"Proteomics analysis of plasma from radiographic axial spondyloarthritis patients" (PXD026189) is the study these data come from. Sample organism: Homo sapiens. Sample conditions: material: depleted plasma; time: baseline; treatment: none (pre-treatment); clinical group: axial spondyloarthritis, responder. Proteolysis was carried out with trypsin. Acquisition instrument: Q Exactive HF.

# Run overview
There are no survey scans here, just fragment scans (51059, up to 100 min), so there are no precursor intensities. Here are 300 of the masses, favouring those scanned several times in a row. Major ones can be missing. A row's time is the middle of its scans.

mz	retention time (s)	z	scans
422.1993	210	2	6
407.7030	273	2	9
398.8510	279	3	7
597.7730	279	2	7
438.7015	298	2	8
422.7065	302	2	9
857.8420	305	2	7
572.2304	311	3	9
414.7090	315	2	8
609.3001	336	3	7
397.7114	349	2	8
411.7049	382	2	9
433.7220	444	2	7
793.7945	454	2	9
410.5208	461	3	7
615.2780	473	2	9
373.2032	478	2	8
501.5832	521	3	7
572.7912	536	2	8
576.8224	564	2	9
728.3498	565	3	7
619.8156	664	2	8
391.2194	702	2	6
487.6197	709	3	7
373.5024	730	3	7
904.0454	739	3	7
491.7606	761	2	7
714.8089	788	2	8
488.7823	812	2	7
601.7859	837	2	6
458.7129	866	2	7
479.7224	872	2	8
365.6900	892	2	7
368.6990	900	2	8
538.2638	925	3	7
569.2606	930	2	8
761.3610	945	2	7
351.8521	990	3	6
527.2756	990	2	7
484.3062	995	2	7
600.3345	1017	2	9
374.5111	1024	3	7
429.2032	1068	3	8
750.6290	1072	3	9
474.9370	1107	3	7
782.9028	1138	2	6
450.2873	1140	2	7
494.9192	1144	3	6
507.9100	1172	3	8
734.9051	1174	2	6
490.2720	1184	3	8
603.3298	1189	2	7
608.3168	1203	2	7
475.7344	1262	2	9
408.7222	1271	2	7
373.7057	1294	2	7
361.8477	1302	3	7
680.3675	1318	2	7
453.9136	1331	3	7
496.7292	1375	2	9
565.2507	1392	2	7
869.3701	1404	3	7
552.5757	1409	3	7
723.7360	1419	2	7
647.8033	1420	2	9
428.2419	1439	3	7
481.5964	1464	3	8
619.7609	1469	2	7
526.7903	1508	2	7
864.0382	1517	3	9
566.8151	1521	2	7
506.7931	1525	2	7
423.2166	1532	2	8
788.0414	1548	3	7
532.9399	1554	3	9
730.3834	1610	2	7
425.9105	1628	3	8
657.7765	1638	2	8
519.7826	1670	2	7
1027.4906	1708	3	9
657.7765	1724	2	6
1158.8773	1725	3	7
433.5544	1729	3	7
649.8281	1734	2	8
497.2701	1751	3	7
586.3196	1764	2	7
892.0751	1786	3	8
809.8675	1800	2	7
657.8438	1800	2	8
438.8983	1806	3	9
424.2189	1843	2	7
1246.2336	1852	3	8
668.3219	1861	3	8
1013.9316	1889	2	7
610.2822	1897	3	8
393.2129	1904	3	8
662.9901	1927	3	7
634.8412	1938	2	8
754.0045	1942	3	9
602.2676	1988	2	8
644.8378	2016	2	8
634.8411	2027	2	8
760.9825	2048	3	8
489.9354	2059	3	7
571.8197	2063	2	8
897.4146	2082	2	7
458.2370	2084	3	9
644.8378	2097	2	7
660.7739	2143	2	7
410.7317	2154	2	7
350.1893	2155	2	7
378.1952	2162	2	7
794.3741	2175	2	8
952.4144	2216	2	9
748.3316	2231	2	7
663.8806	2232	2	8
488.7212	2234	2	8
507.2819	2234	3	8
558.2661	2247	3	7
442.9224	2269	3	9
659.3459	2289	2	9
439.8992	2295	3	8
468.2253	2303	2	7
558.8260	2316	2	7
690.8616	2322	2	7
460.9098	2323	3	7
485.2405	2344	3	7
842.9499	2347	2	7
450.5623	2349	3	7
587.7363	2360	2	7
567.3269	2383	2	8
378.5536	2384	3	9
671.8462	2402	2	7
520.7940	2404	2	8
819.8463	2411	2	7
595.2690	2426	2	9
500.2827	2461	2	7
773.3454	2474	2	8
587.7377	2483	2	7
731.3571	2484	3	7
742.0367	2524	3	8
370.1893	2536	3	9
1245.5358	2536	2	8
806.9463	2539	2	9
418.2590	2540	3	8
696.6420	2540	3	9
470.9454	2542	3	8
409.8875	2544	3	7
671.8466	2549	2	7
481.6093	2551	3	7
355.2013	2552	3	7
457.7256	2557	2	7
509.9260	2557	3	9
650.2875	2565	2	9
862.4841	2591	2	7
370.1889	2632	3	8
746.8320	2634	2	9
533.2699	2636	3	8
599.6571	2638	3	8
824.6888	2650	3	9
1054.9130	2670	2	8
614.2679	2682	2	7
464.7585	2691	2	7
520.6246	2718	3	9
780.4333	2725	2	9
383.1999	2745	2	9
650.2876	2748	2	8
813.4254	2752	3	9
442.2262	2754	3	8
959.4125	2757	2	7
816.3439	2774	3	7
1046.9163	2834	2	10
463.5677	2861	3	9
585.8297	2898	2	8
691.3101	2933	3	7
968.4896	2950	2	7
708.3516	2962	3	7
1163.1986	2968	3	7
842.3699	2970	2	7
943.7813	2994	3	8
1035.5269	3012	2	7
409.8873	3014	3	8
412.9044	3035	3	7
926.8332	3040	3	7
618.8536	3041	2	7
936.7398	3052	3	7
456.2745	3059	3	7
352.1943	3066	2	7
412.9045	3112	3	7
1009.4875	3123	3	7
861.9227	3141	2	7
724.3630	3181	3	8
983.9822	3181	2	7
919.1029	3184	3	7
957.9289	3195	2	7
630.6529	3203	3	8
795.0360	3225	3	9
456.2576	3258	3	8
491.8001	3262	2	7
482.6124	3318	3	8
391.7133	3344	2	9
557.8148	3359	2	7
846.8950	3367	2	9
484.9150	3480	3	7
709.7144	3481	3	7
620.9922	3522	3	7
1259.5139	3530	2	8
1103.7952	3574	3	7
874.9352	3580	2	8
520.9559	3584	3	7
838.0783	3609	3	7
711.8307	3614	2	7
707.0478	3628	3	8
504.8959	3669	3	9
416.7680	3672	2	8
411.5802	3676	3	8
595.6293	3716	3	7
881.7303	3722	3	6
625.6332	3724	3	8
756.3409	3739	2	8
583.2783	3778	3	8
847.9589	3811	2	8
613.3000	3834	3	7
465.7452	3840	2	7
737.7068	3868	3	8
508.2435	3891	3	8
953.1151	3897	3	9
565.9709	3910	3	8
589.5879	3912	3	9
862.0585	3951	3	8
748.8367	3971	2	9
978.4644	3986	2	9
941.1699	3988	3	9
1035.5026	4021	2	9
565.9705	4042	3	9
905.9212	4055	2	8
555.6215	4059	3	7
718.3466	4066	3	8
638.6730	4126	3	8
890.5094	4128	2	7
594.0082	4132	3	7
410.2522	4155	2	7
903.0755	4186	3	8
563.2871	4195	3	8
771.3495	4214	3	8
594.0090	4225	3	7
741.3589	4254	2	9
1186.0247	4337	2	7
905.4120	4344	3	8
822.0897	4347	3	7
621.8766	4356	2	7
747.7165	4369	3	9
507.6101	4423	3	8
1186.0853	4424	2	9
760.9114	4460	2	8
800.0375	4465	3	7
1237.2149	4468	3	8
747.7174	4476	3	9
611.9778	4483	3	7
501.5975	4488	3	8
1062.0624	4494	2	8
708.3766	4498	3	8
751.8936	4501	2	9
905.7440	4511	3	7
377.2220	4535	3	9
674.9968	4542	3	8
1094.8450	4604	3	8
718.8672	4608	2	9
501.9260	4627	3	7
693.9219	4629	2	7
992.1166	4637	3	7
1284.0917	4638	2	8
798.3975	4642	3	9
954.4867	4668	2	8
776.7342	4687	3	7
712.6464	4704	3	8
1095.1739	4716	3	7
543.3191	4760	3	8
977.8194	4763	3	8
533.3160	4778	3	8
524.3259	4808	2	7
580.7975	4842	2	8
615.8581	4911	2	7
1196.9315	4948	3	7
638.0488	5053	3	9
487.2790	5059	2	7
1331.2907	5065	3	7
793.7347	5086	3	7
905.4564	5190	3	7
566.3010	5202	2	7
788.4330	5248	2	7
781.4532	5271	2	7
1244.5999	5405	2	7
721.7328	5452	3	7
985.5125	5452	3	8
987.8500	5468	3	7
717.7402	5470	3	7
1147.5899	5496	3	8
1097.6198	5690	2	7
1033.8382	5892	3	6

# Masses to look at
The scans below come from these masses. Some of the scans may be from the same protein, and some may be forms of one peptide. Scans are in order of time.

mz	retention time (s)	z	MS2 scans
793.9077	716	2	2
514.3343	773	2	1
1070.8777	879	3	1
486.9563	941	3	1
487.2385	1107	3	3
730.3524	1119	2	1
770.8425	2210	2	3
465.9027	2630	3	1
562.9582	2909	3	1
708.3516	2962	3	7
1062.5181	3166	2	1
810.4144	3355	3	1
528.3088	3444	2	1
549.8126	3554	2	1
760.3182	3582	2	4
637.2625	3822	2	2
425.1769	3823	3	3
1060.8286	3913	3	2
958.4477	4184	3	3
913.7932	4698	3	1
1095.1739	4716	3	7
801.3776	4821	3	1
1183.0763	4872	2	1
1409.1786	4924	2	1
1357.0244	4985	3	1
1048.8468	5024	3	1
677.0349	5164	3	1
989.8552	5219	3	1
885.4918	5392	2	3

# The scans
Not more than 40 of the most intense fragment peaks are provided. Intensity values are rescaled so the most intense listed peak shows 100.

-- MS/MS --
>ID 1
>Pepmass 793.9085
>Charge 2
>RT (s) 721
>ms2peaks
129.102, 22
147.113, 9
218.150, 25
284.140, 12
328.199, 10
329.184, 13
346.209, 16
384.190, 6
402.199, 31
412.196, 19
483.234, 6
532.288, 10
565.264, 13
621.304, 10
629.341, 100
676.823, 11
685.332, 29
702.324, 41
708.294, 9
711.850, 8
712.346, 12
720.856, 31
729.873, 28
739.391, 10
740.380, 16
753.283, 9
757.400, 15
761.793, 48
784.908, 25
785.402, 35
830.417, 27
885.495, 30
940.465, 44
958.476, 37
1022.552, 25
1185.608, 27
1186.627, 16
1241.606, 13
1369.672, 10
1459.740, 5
Peptide: KGTDYHKQPWQAK (prob. 99%)
Peaks accounted for: 629.34 -> y5+ | 940.47 -> b8-H2O+ | 702.32 -> b6+ | 958.48 -> b8+ | 785.40 -> prec-NH3++ | 402.20 -> b4+ | 720.86 -> b12++ | 885.50 -> y7+ | 685.33 -> b11++ | 1185.61 -> y9+ | 830.42 -> b7+ | 784.91 -> prec-H2O++ | 1022.55 -> y8+ | 218.15 -> y2+ | 129.10 -> y1-H2O+ | 412.20 -> int(QPW) | 740.38 -> y6-NH3+ | 346.21 -> y3+ | 757.40 -> y6+ | 1241.61 -> b10+ | 329.18 -> y3-NH3+ | 565.26 -> b5+ | 712.35 -> b12-NH3++ | 284.14 -> int(PW) | 676.82 -> b11-NH3++ | 1369.67 -> b11+ | 532.29 -> y4+ | 621.30 -> b10++ | 328.20 -> y3-H2O+ | 147.11 -> y1+ | 711.85 -> b12-H2O++ | 483.23 -> int(PWQA) | 384.19 -> b4-H2O+

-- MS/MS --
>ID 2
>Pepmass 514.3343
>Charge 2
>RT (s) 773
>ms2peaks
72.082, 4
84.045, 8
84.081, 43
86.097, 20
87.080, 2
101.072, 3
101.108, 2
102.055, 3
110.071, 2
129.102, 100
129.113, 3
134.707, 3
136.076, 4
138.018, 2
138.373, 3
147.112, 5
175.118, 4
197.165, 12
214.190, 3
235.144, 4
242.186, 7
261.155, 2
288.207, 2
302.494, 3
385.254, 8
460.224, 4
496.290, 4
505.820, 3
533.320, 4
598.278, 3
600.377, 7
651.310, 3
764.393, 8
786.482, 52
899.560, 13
Peptide: KISVIRPSK (prob. 98%)
Peaks accounted for: 129.10 -> y1-H2O+ | 786.48 -> y7+ | 84.08 -> K-NH3 immonium | 86.10 -> L/I immonium | 899.56 -> y8+ | 600.38 -> y5+ | 242.19 -> b2+ | 147.11 -> y1+ | 235.14 -> y4-H2O++ | 72.08 -> V immonium | 129.11 -> R immonium | 505.82 -> prec-NH3++ | 214.19 -> a2+ | 101.11 -> a1+

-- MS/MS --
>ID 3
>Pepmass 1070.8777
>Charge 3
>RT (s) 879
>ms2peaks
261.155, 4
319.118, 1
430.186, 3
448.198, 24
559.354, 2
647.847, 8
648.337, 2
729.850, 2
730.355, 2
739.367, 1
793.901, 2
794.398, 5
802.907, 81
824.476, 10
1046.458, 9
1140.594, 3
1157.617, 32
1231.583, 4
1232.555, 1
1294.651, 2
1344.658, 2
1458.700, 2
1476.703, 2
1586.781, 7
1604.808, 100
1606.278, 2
Peptide: unassigned

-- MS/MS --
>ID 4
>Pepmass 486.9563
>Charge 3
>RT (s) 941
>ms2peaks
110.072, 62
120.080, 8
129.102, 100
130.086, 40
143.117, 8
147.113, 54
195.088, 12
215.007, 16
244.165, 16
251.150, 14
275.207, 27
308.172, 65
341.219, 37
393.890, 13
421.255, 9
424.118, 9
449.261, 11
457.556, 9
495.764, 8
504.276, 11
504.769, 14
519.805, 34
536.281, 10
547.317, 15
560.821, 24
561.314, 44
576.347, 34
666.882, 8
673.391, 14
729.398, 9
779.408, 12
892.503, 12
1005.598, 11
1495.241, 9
Peptide: LGHLLHIRDEKK (prob. 90%)
Peaks accounted for: 129.10 -> y1-H2O+ | 308.17 -> b3+ | 110.07 -> H immonium | 147.11 -> y1+ | 130.09 -> y1-NH3+ | 519.81 -> y8++ | 576.35 -> y9++ | 275.21 -> y2+ | 673.39 -> y11++ | 251.15 -> int(HL) | 195.09 -> int(GH) | 449.26 -> y11+++ | 421.26 -> b4+ | 143.12 -> a2+

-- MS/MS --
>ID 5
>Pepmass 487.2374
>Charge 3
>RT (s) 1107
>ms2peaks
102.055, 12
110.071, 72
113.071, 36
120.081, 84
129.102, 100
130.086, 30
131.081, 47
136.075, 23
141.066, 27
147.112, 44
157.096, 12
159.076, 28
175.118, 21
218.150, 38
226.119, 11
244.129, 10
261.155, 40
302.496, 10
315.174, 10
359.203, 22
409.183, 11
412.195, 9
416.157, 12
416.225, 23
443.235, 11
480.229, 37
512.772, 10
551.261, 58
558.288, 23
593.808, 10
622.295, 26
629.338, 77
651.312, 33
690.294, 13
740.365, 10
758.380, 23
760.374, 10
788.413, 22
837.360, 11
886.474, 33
Compared with scan 1, the neutral mass is about 127.11 Da lighter. Shared peaks include that scan's y1+, y2+ and y5+. Shifted by that mass: that scan's y7+ to 758.38 (y6+ here).
Peptide: GTDYHKQ[Deamidated]PWQAK (prob. 99%)
Peaks accounted for: 129.10 -> y1-H2O+ | 629.34 -> y5+ | 110.07 -> H immonium | 131.08 -> a2+ | 147.11 -> y1+ | 218.15 -> y2+ | 886.47 -> y7+ | 651.31 -> y10++ | 130.09 -> y1-NH3+ | 159.08 -> b2+ | 141.07 -> b2-H2O+ | 136.08 -> Y immonium | 758.38 -> y6+ | 416.16 -> int(DYH) | 315.17 -> y5++ | 593.81 -> y9++ | 412.20 -> int(PWQ)

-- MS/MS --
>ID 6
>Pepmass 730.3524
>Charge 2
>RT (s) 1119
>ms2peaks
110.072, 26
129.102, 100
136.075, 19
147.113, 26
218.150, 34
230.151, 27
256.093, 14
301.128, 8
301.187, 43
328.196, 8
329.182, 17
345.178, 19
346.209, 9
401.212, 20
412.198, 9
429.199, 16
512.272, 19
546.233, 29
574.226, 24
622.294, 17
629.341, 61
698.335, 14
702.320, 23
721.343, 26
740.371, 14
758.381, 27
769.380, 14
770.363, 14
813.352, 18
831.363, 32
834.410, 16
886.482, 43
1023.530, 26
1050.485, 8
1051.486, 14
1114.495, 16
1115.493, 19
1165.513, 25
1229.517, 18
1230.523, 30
Same neutral mass as scan 5, in a different charge state and at about the same time. Recurring here: that scan's y1+, y2+, y5+, y6+ and y7+.
Peptide: GTDYHKQ[Deamidated]PWQAK (prob. 99%)
Peaks accounted for: 129.10 -> y1-H2O+ | 629.34 -> y5+ | 886.48 -> y7+ | 218.15 -> y2+ | 831.36 -> b7+ | 546.23 -> a5+ | 758.38 -> y6+ | 110.07 -> H immonium | 147.11 -> y1+ | 721.34 -> prec-H2O++ | 1023.53 -> y8+ | 574.23 -> b5+ | 702.32 -> b6+ | 1115.49 -> b9+ isotope | 512.27 -> y8++ | 136.08 -> Y immonium | 813.35 -> b7-H2O+ | 329.18 -> y3-NH3+ | 1114.50 -> b9+ | 256.09 -> b3-H2O+ | 346.21 -> y3+ | 412.20 -> int(PWQ) | 328.20 -> y3-H2O+ | 301.13 -> int(YH)

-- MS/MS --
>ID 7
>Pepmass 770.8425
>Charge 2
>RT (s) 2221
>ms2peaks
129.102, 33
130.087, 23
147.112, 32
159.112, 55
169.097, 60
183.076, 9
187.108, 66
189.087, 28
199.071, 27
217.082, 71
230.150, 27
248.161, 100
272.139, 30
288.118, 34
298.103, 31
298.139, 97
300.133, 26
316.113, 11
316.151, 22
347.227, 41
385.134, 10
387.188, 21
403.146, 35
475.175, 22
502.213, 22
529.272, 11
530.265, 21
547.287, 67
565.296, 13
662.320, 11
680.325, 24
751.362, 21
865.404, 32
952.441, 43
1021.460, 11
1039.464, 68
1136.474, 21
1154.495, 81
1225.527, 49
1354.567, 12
Peptide: VSEADSSNADW[Dioxidation]VTK (prob. 90%)
Peaks accounted for: 248.16 -> y2+ | 298.14 -> b3-H2O+ | 1154.50 -> y10+ | 217.08 -> int(SE) | 1039.46 -> y9+ | 547.29 -> y4-H2O+ | 187.11 -> b2+ | 169.10 -> b2-H2O+ | 159.11 -> a2+ | 1225.53 -> y11+ | 952.44 -> y8+ | 347.23 -> y3+ | 403.15 -> int(SEAD) | 288.12 -> int(SEA) | 129.10 -> y1-H2O+ | 147.11 -> y1+ | 865.40 -> y7+ | 298.10 -> int(EAD-H2O) | 189.09 -> int(SE-CO) | 199.07 -> int(SE-H2O) | 230.15 -> y2-H2O+ | 680.33 -> y5+ | 130.09 -> y1-NH3+ | 502.21 -> b5+ | 316.15 -> b3+ | 751.36 -> y6+ | 387.19 -> b4+ | 1136.47 -> y10-H2O+ | 565.30 -> y4+ | 1354.57 -> y12+ | 316.11 -> int(EAD) | 1021.46 -> y9-H2O+ | 662.32 -> y5-H2O+

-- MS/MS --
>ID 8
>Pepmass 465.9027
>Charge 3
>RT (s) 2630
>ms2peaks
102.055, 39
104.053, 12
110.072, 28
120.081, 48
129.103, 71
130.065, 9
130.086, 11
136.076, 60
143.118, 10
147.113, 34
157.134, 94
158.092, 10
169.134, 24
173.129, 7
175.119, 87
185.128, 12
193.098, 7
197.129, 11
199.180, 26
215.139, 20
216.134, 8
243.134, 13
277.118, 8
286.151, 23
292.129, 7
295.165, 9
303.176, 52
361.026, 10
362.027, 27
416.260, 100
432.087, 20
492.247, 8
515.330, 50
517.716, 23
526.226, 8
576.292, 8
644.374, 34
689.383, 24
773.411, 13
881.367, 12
Peptide: SKEFMEEVIQR (prob. 98%)
Peaks accounted for: 416.26 -> y3+ | 175.12 -> y1+ | 303.18 -> y2+ | 515.33 -> y4+ | 120.08 -> F immonium | 102.06 -> E immonium | 644.37 -> y5+ | 286.15 -> y2-NH3+ | 773.41 -> y6+ | 104.05 -> M immonium | 881.37 -> b7+ | 158.09 -> y1-NH3+ | 492.25 -> b4+ | 216.13 -> b2+ | 277.12 -> int(EF)

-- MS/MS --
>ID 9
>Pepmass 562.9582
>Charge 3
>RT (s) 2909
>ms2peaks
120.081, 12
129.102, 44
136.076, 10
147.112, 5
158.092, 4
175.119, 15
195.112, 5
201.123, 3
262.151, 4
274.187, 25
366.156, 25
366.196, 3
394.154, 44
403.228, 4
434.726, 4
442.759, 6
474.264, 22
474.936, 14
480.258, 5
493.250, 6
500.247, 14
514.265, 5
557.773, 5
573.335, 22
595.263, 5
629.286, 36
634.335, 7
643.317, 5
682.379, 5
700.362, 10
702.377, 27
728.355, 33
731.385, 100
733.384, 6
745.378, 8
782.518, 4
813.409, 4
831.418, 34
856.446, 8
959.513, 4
Peptide: DRLDEVKEQ[Deamidated]VAEVR (prob. 99%)
Peaks accounted for: 629.29 -> b5+ | 831.42 -> y7+ | 728.36 -> b6+ | 702.38 -> y6+ | 274.19 -> y2+ | 474.26 -> y4+ | 573.34 -> y5+ | 175.12 -> y1+ | 500.25 -> b4+ | 700.36 -> a6+ | 856.45 -> b7+ | 493.25 -> b8++ | 557.77 -> b9++ | 514.27 -> int(RLDE) | 643.32 -> y11-NH3++ | 480.26 -> y8++ | 403.23 -> y3+ | 813.41 -> y7-H2O+ | 959.51 -> y8+ | 158.09 -> y1-NH3+

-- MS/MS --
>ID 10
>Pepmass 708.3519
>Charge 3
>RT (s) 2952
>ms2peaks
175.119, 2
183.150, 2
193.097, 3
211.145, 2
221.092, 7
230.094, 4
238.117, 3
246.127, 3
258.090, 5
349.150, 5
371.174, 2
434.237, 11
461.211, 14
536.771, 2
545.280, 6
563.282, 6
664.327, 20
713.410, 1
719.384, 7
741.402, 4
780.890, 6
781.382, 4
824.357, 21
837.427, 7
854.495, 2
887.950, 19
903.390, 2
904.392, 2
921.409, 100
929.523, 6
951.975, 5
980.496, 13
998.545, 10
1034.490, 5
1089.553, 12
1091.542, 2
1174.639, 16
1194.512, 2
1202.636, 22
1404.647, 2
Peptide: YGQTIRPIC[Carbamidomethyl]LPC[Carbamidomethyl]TEGTTR (prob. 99%)
Peaks accounted for: 921.41 -> y8+ | 1202.64 -> b10+ | 824.36 -> y7+ | 664.33 -> y6+ | 887.95 -> y15++ | 1174.64 -> a10+ | 461.21 -> y8++ | 980.50 -> y17++ | 1089.55 -> b9+ | 434.24 -> y4+ | 221.09 -> b2+ | 719.38 -> b6+ | 837.43 -> y14++ | 545.28 -> b9++ | 563.28 -> b5+ | 780.89 -> b13++ | 929.52 -> b8+ | 951.98 -> y16++ | 349.15 -> b3+ | 1034.49 -> y9+ | 258.09 -> int(PC[Carbamidomethyl]) | 230.09 -> int(PC[Carbamidomethyl]-CO) | 193.10 -> a2+ | 183.15 -> int(PI-CO) | 371.17 -> int(PIC[Carbamidomethyl]) | 175.12 -> y1+ | 904.39 -> y8-NH3+ | 536.77 -> b9-NH3++ | 211.15 -> int(PI)

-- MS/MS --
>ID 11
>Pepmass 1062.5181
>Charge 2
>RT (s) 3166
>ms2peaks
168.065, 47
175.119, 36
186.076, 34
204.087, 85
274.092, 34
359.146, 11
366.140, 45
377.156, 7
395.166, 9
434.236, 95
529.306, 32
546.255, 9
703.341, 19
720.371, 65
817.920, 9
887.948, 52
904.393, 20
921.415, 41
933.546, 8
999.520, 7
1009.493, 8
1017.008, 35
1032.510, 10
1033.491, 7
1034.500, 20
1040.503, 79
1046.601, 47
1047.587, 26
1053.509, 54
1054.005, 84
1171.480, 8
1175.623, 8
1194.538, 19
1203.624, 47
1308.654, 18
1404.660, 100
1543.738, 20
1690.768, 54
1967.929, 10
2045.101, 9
Peptide: YGQ[Deamidated]TIRPIC[Carbamidomethyl]LPC[Carbamidomethyl]TEGTTR (prob. 40%)
Peaks accounted for: 1404.66 -> y12+ | 434.24 -> y4+ | 1054.01 -> prec-NH3++ | 720.37 -> b6+ | 1053.51 -> prec-H2O++ | 1690.77 -> b14+ | 887.95 -> y15++ | 1203.62 -> b10+ | 921.42 -> y8+ | 175.12 -> y1+ | 1543.74 -> b13-H2O+ | 1034.50 -> y9+ | 904.39 -> y8-NH3+ | 703.34 -> b6-NH3+ | 1194.54 -> y10+ | 546.26 -> b5-H2O+ | 1175.62 -> a10+

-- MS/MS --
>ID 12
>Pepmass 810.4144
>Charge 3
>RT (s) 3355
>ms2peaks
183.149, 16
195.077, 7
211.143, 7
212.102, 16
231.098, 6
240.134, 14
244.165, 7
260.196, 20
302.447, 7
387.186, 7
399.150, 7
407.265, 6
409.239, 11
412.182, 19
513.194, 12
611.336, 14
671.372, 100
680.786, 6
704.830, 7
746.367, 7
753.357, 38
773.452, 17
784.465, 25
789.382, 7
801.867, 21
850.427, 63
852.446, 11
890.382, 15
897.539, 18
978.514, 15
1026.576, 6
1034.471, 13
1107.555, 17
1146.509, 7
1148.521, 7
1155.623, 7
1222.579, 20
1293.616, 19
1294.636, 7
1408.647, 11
Peptide: LPPTTTC[Trioxidation]QQQKEELLPAQDIK (prob. 80%)
Peaks accounted for: 671.37 -> y6+ | 784.47 -> y7+ | 260.20 -> y2+ | 412.18 -> int(PAQD) | 897.54 -> y8+ | 183.15 -> a2+ | 890.38 -> b8+ | 611.34 -> b6+ | 409.24 -> b4+ | 211.14 -> b2+ | 1155.62 -> y10+ | 1146.51 -> b10+ | 387.19 -> int(KEE) | 1026.58 -> y9+

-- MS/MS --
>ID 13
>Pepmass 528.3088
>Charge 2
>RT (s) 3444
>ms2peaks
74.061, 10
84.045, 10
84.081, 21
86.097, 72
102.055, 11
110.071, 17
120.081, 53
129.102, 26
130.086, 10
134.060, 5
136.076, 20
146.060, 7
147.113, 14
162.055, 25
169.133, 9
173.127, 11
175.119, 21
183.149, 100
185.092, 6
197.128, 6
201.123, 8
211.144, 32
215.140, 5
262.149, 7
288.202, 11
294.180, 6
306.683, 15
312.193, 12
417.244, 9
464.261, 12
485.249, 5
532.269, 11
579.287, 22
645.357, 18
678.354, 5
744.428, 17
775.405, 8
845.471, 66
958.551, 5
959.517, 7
Peptide: PITVIDEIR (prob. 99%)
Peaks accounted for: 183.15 -> a2+ | 86.10 -> L/I immonium | 845.47 -> y7+ | 211.14 -> b2+ | 175.12 -> y1+ | 645.36 -> y5+ | 744.43 -> y6+ | 312.19 -> b3+ | 532.27 -> y4+ | 288.20 -> y2+ | 102.06 -> E immonium | 173.13 -> int(TV-CO) | 84.05 -> E-H2O immonium | 74.06 -> T immonium | 417.24 -> y3+ | 201.12 -> int(TV) | 197.13 -> int(IT-H2O) | 294.18 -> b3-H2O+ | 958.55 -> y8+ | 215.14 -> int(IT)

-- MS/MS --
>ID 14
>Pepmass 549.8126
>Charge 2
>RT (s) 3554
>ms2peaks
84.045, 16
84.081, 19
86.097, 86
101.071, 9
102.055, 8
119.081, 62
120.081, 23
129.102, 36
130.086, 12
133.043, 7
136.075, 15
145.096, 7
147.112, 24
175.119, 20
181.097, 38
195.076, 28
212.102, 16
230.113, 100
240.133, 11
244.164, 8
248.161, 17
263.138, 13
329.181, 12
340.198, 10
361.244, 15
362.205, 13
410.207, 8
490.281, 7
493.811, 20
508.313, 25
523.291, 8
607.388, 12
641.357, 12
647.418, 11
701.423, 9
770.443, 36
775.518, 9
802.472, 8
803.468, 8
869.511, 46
Peptide: TQVYVFLTK (prob. 99%)
Peaks accounted for: 230.11 -> b2+ | 86.10 -> L/I immonium | 869.51 -> y7+ | 770.44 -> y6+ | 129.10 -> y1-H2O+ | 508.31 -> y4+ | 147.11 -> y1+ | 120.08 -> F immonium | 84.08 -> K-NH3 immonium | 248.16 -> y2+ | 84.05 -> Q-NH3 immonium | 212.10 -> b2-H2O+ | 361.24 -> y3+ | 136.08 -> Y immonium | 263.14 -> int(VY) | 362.21 -> int(VYV) | 130.09 -> y1-NH3+ | 329.18 -> b3+ | 101.07 -> Q immonium | 410.21 -> int(YVF) | 523.29 -> int(YVFL) | 490.28 -> y8-H2O++

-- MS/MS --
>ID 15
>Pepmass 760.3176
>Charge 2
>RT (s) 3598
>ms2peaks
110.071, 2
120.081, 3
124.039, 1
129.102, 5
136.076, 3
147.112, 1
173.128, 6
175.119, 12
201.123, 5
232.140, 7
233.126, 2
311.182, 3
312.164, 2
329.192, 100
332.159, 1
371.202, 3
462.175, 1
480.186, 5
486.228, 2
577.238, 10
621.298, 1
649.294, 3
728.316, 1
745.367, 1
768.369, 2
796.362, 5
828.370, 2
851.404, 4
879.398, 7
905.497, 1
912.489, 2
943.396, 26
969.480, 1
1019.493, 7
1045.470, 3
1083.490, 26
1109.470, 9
Peptide: DVRDYFM[Oxidation]PC[Trioxidation]PGR (prob. 90%)
Peaks accounted for: 329.19 -> y3+ | 943.40 -> b7+ | 175.12 -> y1+ | 577.24 -> y5+ | 232.14 -> y2+ | 879.40 -> b7-CH4SO+ | 796.36 -> b6+ | 480.19 -> y4+ | 371.20 -> b3+ | 649.29 -> b5+ | 311.18 -> y3-H2O+ | 120.08 -> F immonium | 136.08 -> Y immonium | 312.16 -> y3-NH3+ | 486.23 -> b4+ | 768.37 -> a6+ | 462.18 -> y4-H2O+ | 728.32 -> prec-CH4SO++ | 621.30 -> a5+

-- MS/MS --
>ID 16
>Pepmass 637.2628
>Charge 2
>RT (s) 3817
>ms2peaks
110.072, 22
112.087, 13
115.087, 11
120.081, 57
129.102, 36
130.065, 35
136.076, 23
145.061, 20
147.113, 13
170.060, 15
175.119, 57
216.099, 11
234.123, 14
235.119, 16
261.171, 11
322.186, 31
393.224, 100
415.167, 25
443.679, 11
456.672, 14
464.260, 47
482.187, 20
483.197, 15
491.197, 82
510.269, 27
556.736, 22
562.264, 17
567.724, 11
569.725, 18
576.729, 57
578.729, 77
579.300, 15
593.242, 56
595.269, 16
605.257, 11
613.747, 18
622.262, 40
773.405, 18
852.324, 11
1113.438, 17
Peptide: NFPSPVDAAFR + an iron(III) ion in place of three protons (+52.911 Da) (site open) (prob. 40%)
Peaks accounted for: 393.22 -> y3+ | 175.12 -> y1+ | 120.08 -> F immonium | 464.26 -> y4+ | 322.19 -> y2+ | 234.12 -> a2+ | 112.09 -> R-NH3 immonium

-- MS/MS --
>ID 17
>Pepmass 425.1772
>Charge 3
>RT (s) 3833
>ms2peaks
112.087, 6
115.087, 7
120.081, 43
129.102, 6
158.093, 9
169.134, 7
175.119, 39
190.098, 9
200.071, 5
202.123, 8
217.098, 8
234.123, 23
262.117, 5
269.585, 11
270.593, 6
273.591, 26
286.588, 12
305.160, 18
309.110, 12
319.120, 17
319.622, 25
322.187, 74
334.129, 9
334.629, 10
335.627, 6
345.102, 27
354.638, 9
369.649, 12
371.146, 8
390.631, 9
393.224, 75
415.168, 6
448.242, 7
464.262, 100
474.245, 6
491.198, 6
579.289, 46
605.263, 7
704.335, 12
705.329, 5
Peptide: NFPSPVDAAFR, carrying an iron(III) ion in place of three protons (+52.911 Da) at an undetermined site (prob. 90%)
Peaks accounted for: 464.26 -> y4+ | 393.22 -> y3+ | 322.19 -> y2+ | 120.08 -> F immonium | 175.12 -> y1+ | 234.12 -> a2+ | 305.16 -> y2-NH3+ | 158.09 -> y1-NH3+ | 112.09 -> R-NH3 immonium | 262.12 -> b2+

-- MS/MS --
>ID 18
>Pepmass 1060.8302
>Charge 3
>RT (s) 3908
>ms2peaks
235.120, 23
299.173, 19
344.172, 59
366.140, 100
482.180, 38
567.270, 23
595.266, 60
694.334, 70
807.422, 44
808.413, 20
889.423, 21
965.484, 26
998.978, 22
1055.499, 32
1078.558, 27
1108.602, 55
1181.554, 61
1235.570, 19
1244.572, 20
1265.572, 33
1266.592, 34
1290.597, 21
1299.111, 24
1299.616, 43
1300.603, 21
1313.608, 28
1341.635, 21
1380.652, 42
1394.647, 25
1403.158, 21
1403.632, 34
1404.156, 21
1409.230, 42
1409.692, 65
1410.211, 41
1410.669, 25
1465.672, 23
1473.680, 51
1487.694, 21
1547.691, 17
Peptide: C[Carbamidomethyl]SPHLVLSALTSDNHGATYAFSGTHYW[Dioxidation]R (prob. 30%)
Peaks accounted for: 694.33 -> b6+ | 1409.69 -> y25-H2O++ | 595.27 -> b5+ | 1473.68 -> y12-H2O+ | 807.42 -> b7+ | 482.18 -> b4+ | 1078.56 -> b10+ | 965.48 -> b9+ | 1394.65 -> b26++ | 567.27 -> a5+ | 1341.64 -> y24-NH3++ | 1244.57 -> b24++ | 1235.57 -> b24-H2O++

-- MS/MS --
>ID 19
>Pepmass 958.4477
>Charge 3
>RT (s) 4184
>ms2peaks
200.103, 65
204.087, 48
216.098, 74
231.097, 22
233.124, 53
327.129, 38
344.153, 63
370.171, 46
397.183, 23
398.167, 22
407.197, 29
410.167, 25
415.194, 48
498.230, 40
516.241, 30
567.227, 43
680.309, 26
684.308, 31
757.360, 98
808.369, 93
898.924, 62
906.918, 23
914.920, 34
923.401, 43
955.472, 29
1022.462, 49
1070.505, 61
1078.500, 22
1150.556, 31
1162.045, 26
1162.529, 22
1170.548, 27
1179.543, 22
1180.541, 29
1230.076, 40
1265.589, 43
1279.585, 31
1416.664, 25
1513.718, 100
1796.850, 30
Peptide: no confident match

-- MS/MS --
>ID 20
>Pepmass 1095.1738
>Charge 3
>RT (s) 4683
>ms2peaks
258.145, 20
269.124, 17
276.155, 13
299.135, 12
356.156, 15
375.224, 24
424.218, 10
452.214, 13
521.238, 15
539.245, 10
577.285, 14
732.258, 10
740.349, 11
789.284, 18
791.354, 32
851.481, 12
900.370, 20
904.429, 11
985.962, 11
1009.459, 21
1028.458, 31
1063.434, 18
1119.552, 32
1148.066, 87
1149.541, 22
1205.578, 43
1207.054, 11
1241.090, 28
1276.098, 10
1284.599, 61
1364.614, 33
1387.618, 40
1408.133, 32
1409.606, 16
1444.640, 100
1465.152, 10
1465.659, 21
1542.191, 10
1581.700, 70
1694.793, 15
Peptide: SLGPNSC[Carbamidomethyl]SAN[Deamidated]GPGLYLIHGPNLYC[Carbamidomethyl]YSDVEK (prob. 99%)
Peaks accounted for: 1444.64 -> y12+ | 1148.07 -> y20++ | 1581.70 -> y13+ | 1284.60 -> y23++ | 1205.58 -> y21++ | 1387.62 -> y11+ | 1364.61 -> y24++ | 1119.55 -> y19++ | 791.35 -> y13++ | 1408.13 -> y25++ | 1241.09 -> y22++ | 375.22 -> y3+ | 1009.46 -> y27+++ | 1465.66 -> y26++ isotope | 900.37 -> y7+ | 258.15 -> b3+ | 1063.43 -> y8+ | 269.12 -> int(GPN) | 1694.79 -> y14+ | 356.16 -> int(GPNS) | 577.29 -> y5+ | 452.21 -> b5-NH3+ | 276.16 -> y2+ | 299.14 -> int(PNS) | 985.96 -> y16++ | 740.35 -> y6+ | 904.43 -> y15++ | 1276.10 -> y23-NH3++ | 1542.19 -> y28++ | 539.25 -> b6-NH3+ | 1465.15 -> y26++

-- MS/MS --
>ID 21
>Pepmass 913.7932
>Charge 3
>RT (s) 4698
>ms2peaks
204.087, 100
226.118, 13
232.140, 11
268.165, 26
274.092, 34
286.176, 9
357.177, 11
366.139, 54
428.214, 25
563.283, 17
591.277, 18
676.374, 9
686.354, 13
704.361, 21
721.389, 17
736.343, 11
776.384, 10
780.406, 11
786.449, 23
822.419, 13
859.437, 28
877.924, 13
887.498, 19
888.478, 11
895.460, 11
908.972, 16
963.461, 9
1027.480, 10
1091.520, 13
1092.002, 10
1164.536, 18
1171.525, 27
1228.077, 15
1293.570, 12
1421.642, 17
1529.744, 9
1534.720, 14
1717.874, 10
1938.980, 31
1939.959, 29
Peptide: ASDIAASEFIEEM[Oxidation]LLKAEIAWEEK (prob. 25%)
Peaks accounted for: 859.44 -> y14-NH3++ | 591.28 -> y4+

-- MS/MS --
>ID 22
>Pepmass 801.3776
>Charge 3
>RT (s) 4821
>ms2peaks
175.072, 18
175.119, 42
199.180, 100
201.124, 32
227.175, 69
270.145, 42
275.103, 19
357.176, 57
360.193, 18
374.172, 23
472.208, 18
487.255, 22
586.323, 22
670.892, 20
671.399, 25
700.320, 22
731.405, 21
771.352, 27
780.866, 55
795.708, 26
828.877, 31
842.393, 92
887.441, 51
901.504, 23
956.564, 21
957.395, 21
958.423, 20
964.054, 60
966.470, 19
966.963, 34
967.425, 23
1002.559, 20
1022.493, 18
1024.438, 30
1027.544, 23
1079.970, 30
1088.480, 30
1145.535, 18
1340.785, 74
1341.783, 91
Peptide: LLQDEFPGIPSPLDAAVEC[Carbamidomethyl]HR, carrying a potassium ion in place of a proton (+37.956 Da) at an undetermined site (prob. 40%)
Peaks accounted for: 199.18 -> a2+ | 842.39 -> y7+ | 227.18 -> b2+ | 357.18 -> int(DAAV) | 175.12 -> y1+ | 1088.48 -> y19++ | 1079.97 -> y19-NH3++ | 771.35 -> y6+ | 795.71 -> prec-NH3+++ | 374.17 -> int(EFP) | 700.32 -> y5+ | 472.21 -> y3+

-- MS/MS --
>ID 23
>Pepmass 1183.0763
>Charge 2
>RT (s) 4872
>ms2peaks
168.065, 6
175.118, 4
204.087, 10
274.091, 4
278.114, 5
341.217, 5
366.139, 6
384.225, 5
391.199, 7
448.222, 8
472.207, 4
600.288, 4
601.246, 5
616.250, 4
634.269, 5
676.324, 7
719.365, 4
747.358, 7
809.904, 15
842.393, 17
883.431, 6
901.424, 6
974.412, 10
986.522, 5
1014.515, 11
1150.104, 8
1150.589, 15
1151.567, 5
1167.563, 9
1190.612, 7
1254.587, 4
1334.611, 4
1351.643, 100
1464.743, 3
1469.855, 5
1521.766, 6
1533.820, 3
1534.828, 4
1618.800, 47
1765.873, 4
Peptide: LLQ[Deamidated]DEFPGIPSPLDAAVEC[Carbamidomethyl]HR (prob. 90%)
Peaks accounted for: 1351.64 -> y12+ | 1618.80 -> y15+ | 842.39 -> y7+ | 809.90 -> y15++ | 1014.52 -> b9+ | 1167.56 -> y10+ | 747.36 -> b6+ | 676.32 -> y12++ | 883.43 -> y16++ | 901.42 -> b8+ | 1521.77 -> y14+ | 601.25 -> y4+ | 986.52 -> a9+ | 175.12 -> y1+ | 600.29 -> b5+ | 1254.59 -> y11+ | 472.21 -> y3+ | 1765.87 -> y16+ | 719.37 -> a6+ | 1334.61 -> y12-NH3+ | 1464.74 -> y13+

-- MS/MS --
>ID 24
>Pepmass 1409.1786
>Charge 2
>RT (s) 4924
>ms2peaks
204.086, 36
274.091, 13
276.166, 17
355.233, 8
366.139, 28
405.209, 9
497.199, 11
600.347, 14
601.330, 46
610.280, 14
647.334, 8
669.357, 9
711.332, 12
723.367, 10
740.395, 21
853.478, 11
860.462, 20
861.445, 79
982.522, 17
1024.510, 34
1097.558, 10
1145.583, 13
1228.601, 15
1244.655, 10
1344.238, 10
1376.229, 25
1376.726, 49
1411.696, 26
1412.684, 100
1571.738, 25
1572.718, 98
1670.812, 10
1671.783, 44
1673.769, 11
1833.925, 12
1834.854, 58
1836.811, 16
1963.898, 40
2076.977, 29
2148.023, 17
Peptide: LLQEGQALEYVC[Carbamidomethyl]PSGFYPYPVQ[Deamidated]TR at M+1 (prob. 90%)
Peaks accounted for: 1412.68 -> y12+ | 1572.72 -> y13+ | 861.45 -> y7+ | 1834.85 -> y15+ | 601.33 -> y5+ | 1671.78 -> y14+ | 1963.90 -> y16+ | 1024.51 -> y8+ | 2076.98 -> y17+ | 1571.74 -> b14-NH3+ | 740.40 -> b7+ | 276.17 -> y2+ | 2148.02 -> y18+ | 982.52 -> b9+ | 1228.60 -> y10+ | 1145.58 -> b10+ | 853.48 -> b8+ | 723.37 -> b7-NH3+ | 1244.66 -> b11+ | 405.21 -> y3+ | 669.36 -> b6+ | 355.23 -> b3+

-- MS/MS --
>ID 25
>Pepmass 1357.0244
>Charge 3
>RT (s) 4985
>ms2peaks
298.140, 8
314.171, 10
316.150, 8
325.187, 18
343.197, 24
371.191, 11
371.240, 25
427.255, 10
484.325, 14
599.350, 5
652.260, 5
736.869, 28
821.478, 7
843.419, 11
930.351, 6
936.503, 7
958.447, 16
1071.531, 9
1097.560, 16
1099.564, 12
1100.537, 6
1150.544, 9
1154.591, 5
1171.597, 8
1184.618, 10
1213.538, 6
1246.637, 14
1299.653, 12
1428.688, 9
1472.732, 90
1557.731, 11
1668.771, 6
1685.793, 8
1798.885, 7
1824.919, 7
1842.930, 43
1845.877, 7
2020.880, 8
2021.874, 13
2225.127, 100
Peptide: DLEIEVVLFHPNYNIN[Deamidated]GKKEAGIPEFYDYDVALIK at M+2 (prob. 40%) / DLEIEVVLFHPNYN[Deamidated]INGKKEAGIPEFYDYDVALIK at M+2 (prob. 10%) / DLEIEVVLFHPN[Deamidated]YNINGKKEAGIPEFYDYDVALIK at M+2 (prob. 5%)
Peaks accounted for (first sequence): 1472.73 -> y12+ | 1842.93 -> y16+ | 736.87 -> y12++ | 1246.64 -> y10+ | 1099.56 -> y9+ | 371.19 -> int(EAGI) | 1824.92 -> y16-H2O+ | 821.48 -> y7+ | 936.50 -> y8+ | 652.26 -> int(PEFYD)

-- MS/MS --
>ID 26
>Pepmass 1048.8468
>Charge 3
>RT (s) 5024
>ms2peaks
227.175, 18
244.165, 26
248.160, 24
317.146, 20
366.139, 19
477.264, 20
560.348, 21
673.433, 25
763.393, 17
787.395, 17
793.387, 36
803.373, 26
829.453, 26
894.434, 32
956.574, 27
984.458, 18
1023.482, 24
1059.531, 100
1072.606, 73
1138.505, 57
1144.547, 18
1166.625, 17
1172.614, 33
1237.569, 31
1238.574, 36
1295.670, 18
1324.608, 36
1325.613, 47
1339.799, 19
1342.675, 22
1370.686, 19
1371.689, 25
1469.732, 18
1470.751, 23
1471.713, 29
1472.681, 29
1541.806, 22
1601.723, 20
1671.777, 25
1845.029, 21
Peptide: VITEN[Deamidated]VIVDC[Carbamidomethyl]SHIQFLEMYGEM[Oxidation]LAVSK at M+2 (prob. 15%) / VITENVIVDC[Carbamidomethyl]SHIQFLEM[Oxidation]YGEMLAVSK at M+3 (prob. 10%) / VITENVIVDC[Carbamidomethyl]SHIQFLEMYGEM[Oxidation]LAVSK at M+3 (prob. 5%) / VITENVIVDC[Carbamidomethyl]SHIQ[Deamidated]FLEMYGEM[Oxidation]LAVSK at M+2 (prob. 5%)
Peaks accounted for (first sequence): 1469.73 -> y13-CH4SO+ | 1144.55 -> b10+

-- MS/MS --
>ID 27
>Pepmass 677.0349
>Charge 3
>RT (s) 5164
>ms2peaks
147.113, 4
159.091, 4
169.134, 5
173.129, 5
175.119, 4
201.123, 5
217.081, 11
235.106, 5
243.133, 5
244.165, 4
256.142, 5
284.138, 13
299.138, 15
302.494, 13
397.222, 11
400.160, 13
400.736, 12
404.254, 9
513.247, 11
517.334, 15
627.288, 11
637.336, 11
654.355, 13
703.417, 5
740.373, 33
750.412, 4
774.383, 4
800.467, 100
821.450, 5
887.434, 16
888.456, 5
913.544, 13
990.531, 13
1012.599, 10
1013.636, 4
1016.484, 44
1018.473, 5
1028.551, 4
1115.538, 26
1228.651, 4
Peptide: DFHINLFQ[Deamidated]VLPWLKEK at M+1 (prob. 90%)
Peaks accounted for: 800.47 -> y6+ | 1016.48 -> b8+ | 740.37 -> b6+ | 1115.54 -> b9+ | 887.43 -> b7+ | 517.33 -> y4+ | 284.14 -> int(PW) | 400.16 -> b3+ | 913.54 -> y7+ | 400.74 -> y6++ | 513.25 -> b4+ | 627.29 -> b5+ | 397.22 -> int(LPW) | 404.25 -> y3+ | 703.42 -> y5+ | 256.14 -> int(PW-CO) | 235.11 -> a2+ | 159.09 -> W immonium | 147.11 -> y1+ | 1228.65 -> b10+

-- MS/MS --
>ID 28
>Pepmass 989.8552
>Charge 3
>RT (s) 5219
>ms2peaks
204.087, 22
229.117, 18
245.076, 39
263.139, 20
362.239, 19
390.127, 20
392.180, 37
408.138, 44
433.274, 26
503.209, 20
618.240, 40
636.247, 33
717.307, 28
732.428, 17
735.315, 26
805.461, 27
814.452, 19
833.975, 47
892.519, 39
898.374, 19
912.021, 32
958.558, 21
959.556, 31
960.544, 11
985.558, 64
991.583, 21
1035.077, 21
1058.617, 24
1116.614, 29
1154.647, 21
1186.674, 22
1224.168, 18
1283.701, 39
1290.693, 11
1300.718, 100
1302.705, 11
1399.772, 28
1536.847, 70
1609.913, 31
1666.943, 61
Peptide: EDYLDVYVFGVGPLVNQVNIN[Deamidated]ALASKK at M+1 (prob. 90%)
Peaks accounted for: 1300.72 -> y12+ | 985.56 -> y19++ | 1666.94 -> y16+ | 833.98 -> y16++ | 408.14 -> b3+ | 618.24 -> b5-H2O+ | 245.08 -> b2+ | 1283.70 -> y12-NH3+ | 392.18 -> int(DYL) | 636.25 -> b5+ | 912.02 -> y18++ | 959.56 -> y9+ | 1609.91 -> y15+ | 1116.61 -> y21++ | 1399.77 -> y13+ | 717.31 -> b6-H2O+ | 805.46 -> y15++ | 433.27 -> y4+ | 735.32 -> b6+ | 1058.62 -> y10+ | 1186.67 -> y11+ | 1035.08 -> y20++ | 263.14 -> int(VY) | 390.13 -> b3-H2O+ | 503.21 -> b4-H2O+ | 362.24 -> y3+ | 898.37 -> b7+ | 229.12 -> int(LD) | 732.43 -> y7+

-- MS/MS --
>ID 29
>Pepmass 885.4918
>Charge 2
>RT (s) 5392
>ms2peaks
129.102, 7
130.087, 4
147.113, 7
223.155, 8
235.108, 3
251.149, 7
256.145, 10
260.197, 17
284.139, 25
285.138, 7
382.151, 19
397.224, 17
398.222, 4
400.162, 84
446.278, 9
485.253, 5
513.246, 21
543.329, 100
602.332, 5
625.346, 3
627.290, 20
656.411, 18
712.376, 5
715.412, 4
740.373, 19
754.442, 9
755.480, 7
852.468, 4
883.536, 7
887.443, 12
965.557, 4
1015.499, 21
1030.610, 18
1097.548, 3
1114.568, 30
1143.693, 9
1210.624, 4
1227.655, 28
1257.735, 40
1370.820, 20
Peptide: DFHINLFQVLPWLK (prob. 99%)
Peaks accounted for: 543.33 -> y4+ | 400.16 -> b3+ | 1257.74 -> y10+ | 1114.57 -> b9+ | 1227.66 -> b10+ | 284.14 -> int(PW) | 513.25 -> b4+ | 1015.50 -> b8+ | 627.29 -> b5+ | 1370.82 -> y11+ | 382.15 -> b3-H2O+ | 740.37 -> b6+ | 656.41 -> y5+ | 1030.61 -> y8+ | 397.22 -> int(LPW) | 260.20 -> y2+ | 887.44 -> b7+ | 256.15 -> int(PW-CO) | 446.28 -> y3+ | 1143.69 -> y9+ | 754.44 -> y12++ | 223.16 -> int(HI-CO) | 883.54 -> y7+ | 755.48 -> y6+ | 251.15 -> int(HI) | 147.11 -> y1+ | 129.10 -> y1-H2O+ | 485.25 -> a4+ | 712.38 -> a6+ | 398.22 -> int(FHI) | 130.09 -> y1-NH3+ | 1210.62 -> b10-NH3+ | 235.11 -> a2+ | 1097.55 -> b9-NH3+

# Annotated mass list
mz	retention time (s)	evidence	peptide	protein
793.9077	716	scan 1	KGTDYHKQPWQAK	CFB
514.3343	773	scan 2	KISVIRPSK	CFB
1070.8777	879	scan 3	unassigned	-
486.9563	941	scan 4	LGHLLHIRDEKK	GPLD1
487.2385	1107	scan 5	GTDYHKQ[Deamidated]PWQAK	CFB
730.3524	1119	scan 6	GTDYHKQ[Deamidated]PWQAK	CFB
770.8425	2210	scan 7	VSEADSSNADW[Dioxidation]VTK	CFB
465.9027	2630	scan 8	SKEFMEEVIQR	VWF
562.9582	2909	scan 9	DRLDEVKEQ[Deamidated]VAEVR	APOE
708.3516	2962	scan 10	YGQTIRPIC[Carbamidomethyl]LPC[Carbamidomethyl]TEGTTR	CFB
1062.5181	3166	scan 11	YGQ[Deamidated]TIRPIC[Carbamidomethyl]LPC[Carbamidomethyl]TEGTTR (only a guess)	CFB, if the peptide is right
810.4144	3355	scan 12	LPPTTTC[Trioxidation]QQQKEELLPAQDIK (uncertain)	CFB, if the peptide is right
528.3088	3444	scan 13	PITVIDEIR	CFB
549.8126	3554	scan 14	TQVYVFLTK	HPX
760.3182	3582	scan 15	DVRDYFM[Oxidation]PC[Trioxidation]PGR	HPX
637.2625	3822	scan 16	NFPSPVDAAFR with an iron(III) ion in place of three protons (+52.911 Da) (unlocalised) (only a guess)	HPX, if the peptide is right
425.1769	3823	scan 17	NFPSPVDAAFR with an iron(III) ion in place of three protons (+52.911 Da) (unlocalised)	HPX
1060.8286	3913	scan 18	C[Carbamidomethyl]SPHLVLSALTSDNHGATYAFSGTHYW[Dioxidation]R (only a guess)	HPX, if the peptide is right
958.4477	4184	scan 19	unassigned	-
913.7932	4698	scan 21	ASDIAASEFIEEM[Oxidation]LLKAEIAWEEK (only a guess)	-
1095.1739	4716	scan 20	SLGPNSC[Carbamidomethyl]SAN[Deamidated]GPGLYLIHGPNLYC[Carbamidomethyl]YSDVEK	HPX
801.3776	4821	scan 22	LLQDEFPGIPSPLDAAVEC[Carbamidomethyl]HR with a potassium ion in place of a proton (+37.956 Da) (unlocalised) (only a guess)	HPX, if the peptide is right
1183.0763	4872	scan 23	LLQ[Deamidated]DEFPGIPSPLDAAVEC[Carbamidomethyl]HR	HPX
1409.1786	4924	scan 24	LLQEGQALEYVC[Carbamidomethyl]PSGFYPYPVQ[Deamidated]TR at M+1	CFB
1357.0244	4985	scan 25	DLEIEVVLFHPNYNIN[Deamidated]GKKEAGIPEFYDYDVALIK at M+2 (only a guess)	CFB, if the peptide is right
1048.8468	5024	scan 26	VITEN[Deamidated]VIVDC[Carbamidomethyl]SHIQFLEMYGEM[Oxidation]LAVSK at M+2 (only a guess)	GPLD1, if the peptide is right
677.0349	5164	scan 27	DFHINLFQ[Deamidated]VLPWLKEK at M+1	CFB
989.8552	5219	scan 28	EDYLDVYVFGVGPLVNQVNIN[Deamidated]ALASKK at M+1	CFB
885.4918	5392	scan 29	DFHINLFQVLPWLK	CFB

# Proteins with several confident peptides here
- Scans 1, 2, 5, 6, 7, 10, 13, 24, 27, 28 and 29: 10 peptides of Complement factor B (CFB, P00751). These scans cover residues 51-74, 324-337, 398-406, 420-446, 486-506, 588-605 and 740-755 of its 764 residues. Scans 11, 12 and 25 may belong here too.
- Scans 14, 15, 17, 20 and 23: 5 peptides of Hemopexin (HPX, P02790). These scans cover residues 92-102, 131-151, 223-234, 324-332 and 412-441 of its 462 residues. Scans 16, 18 and 22 may belong here too.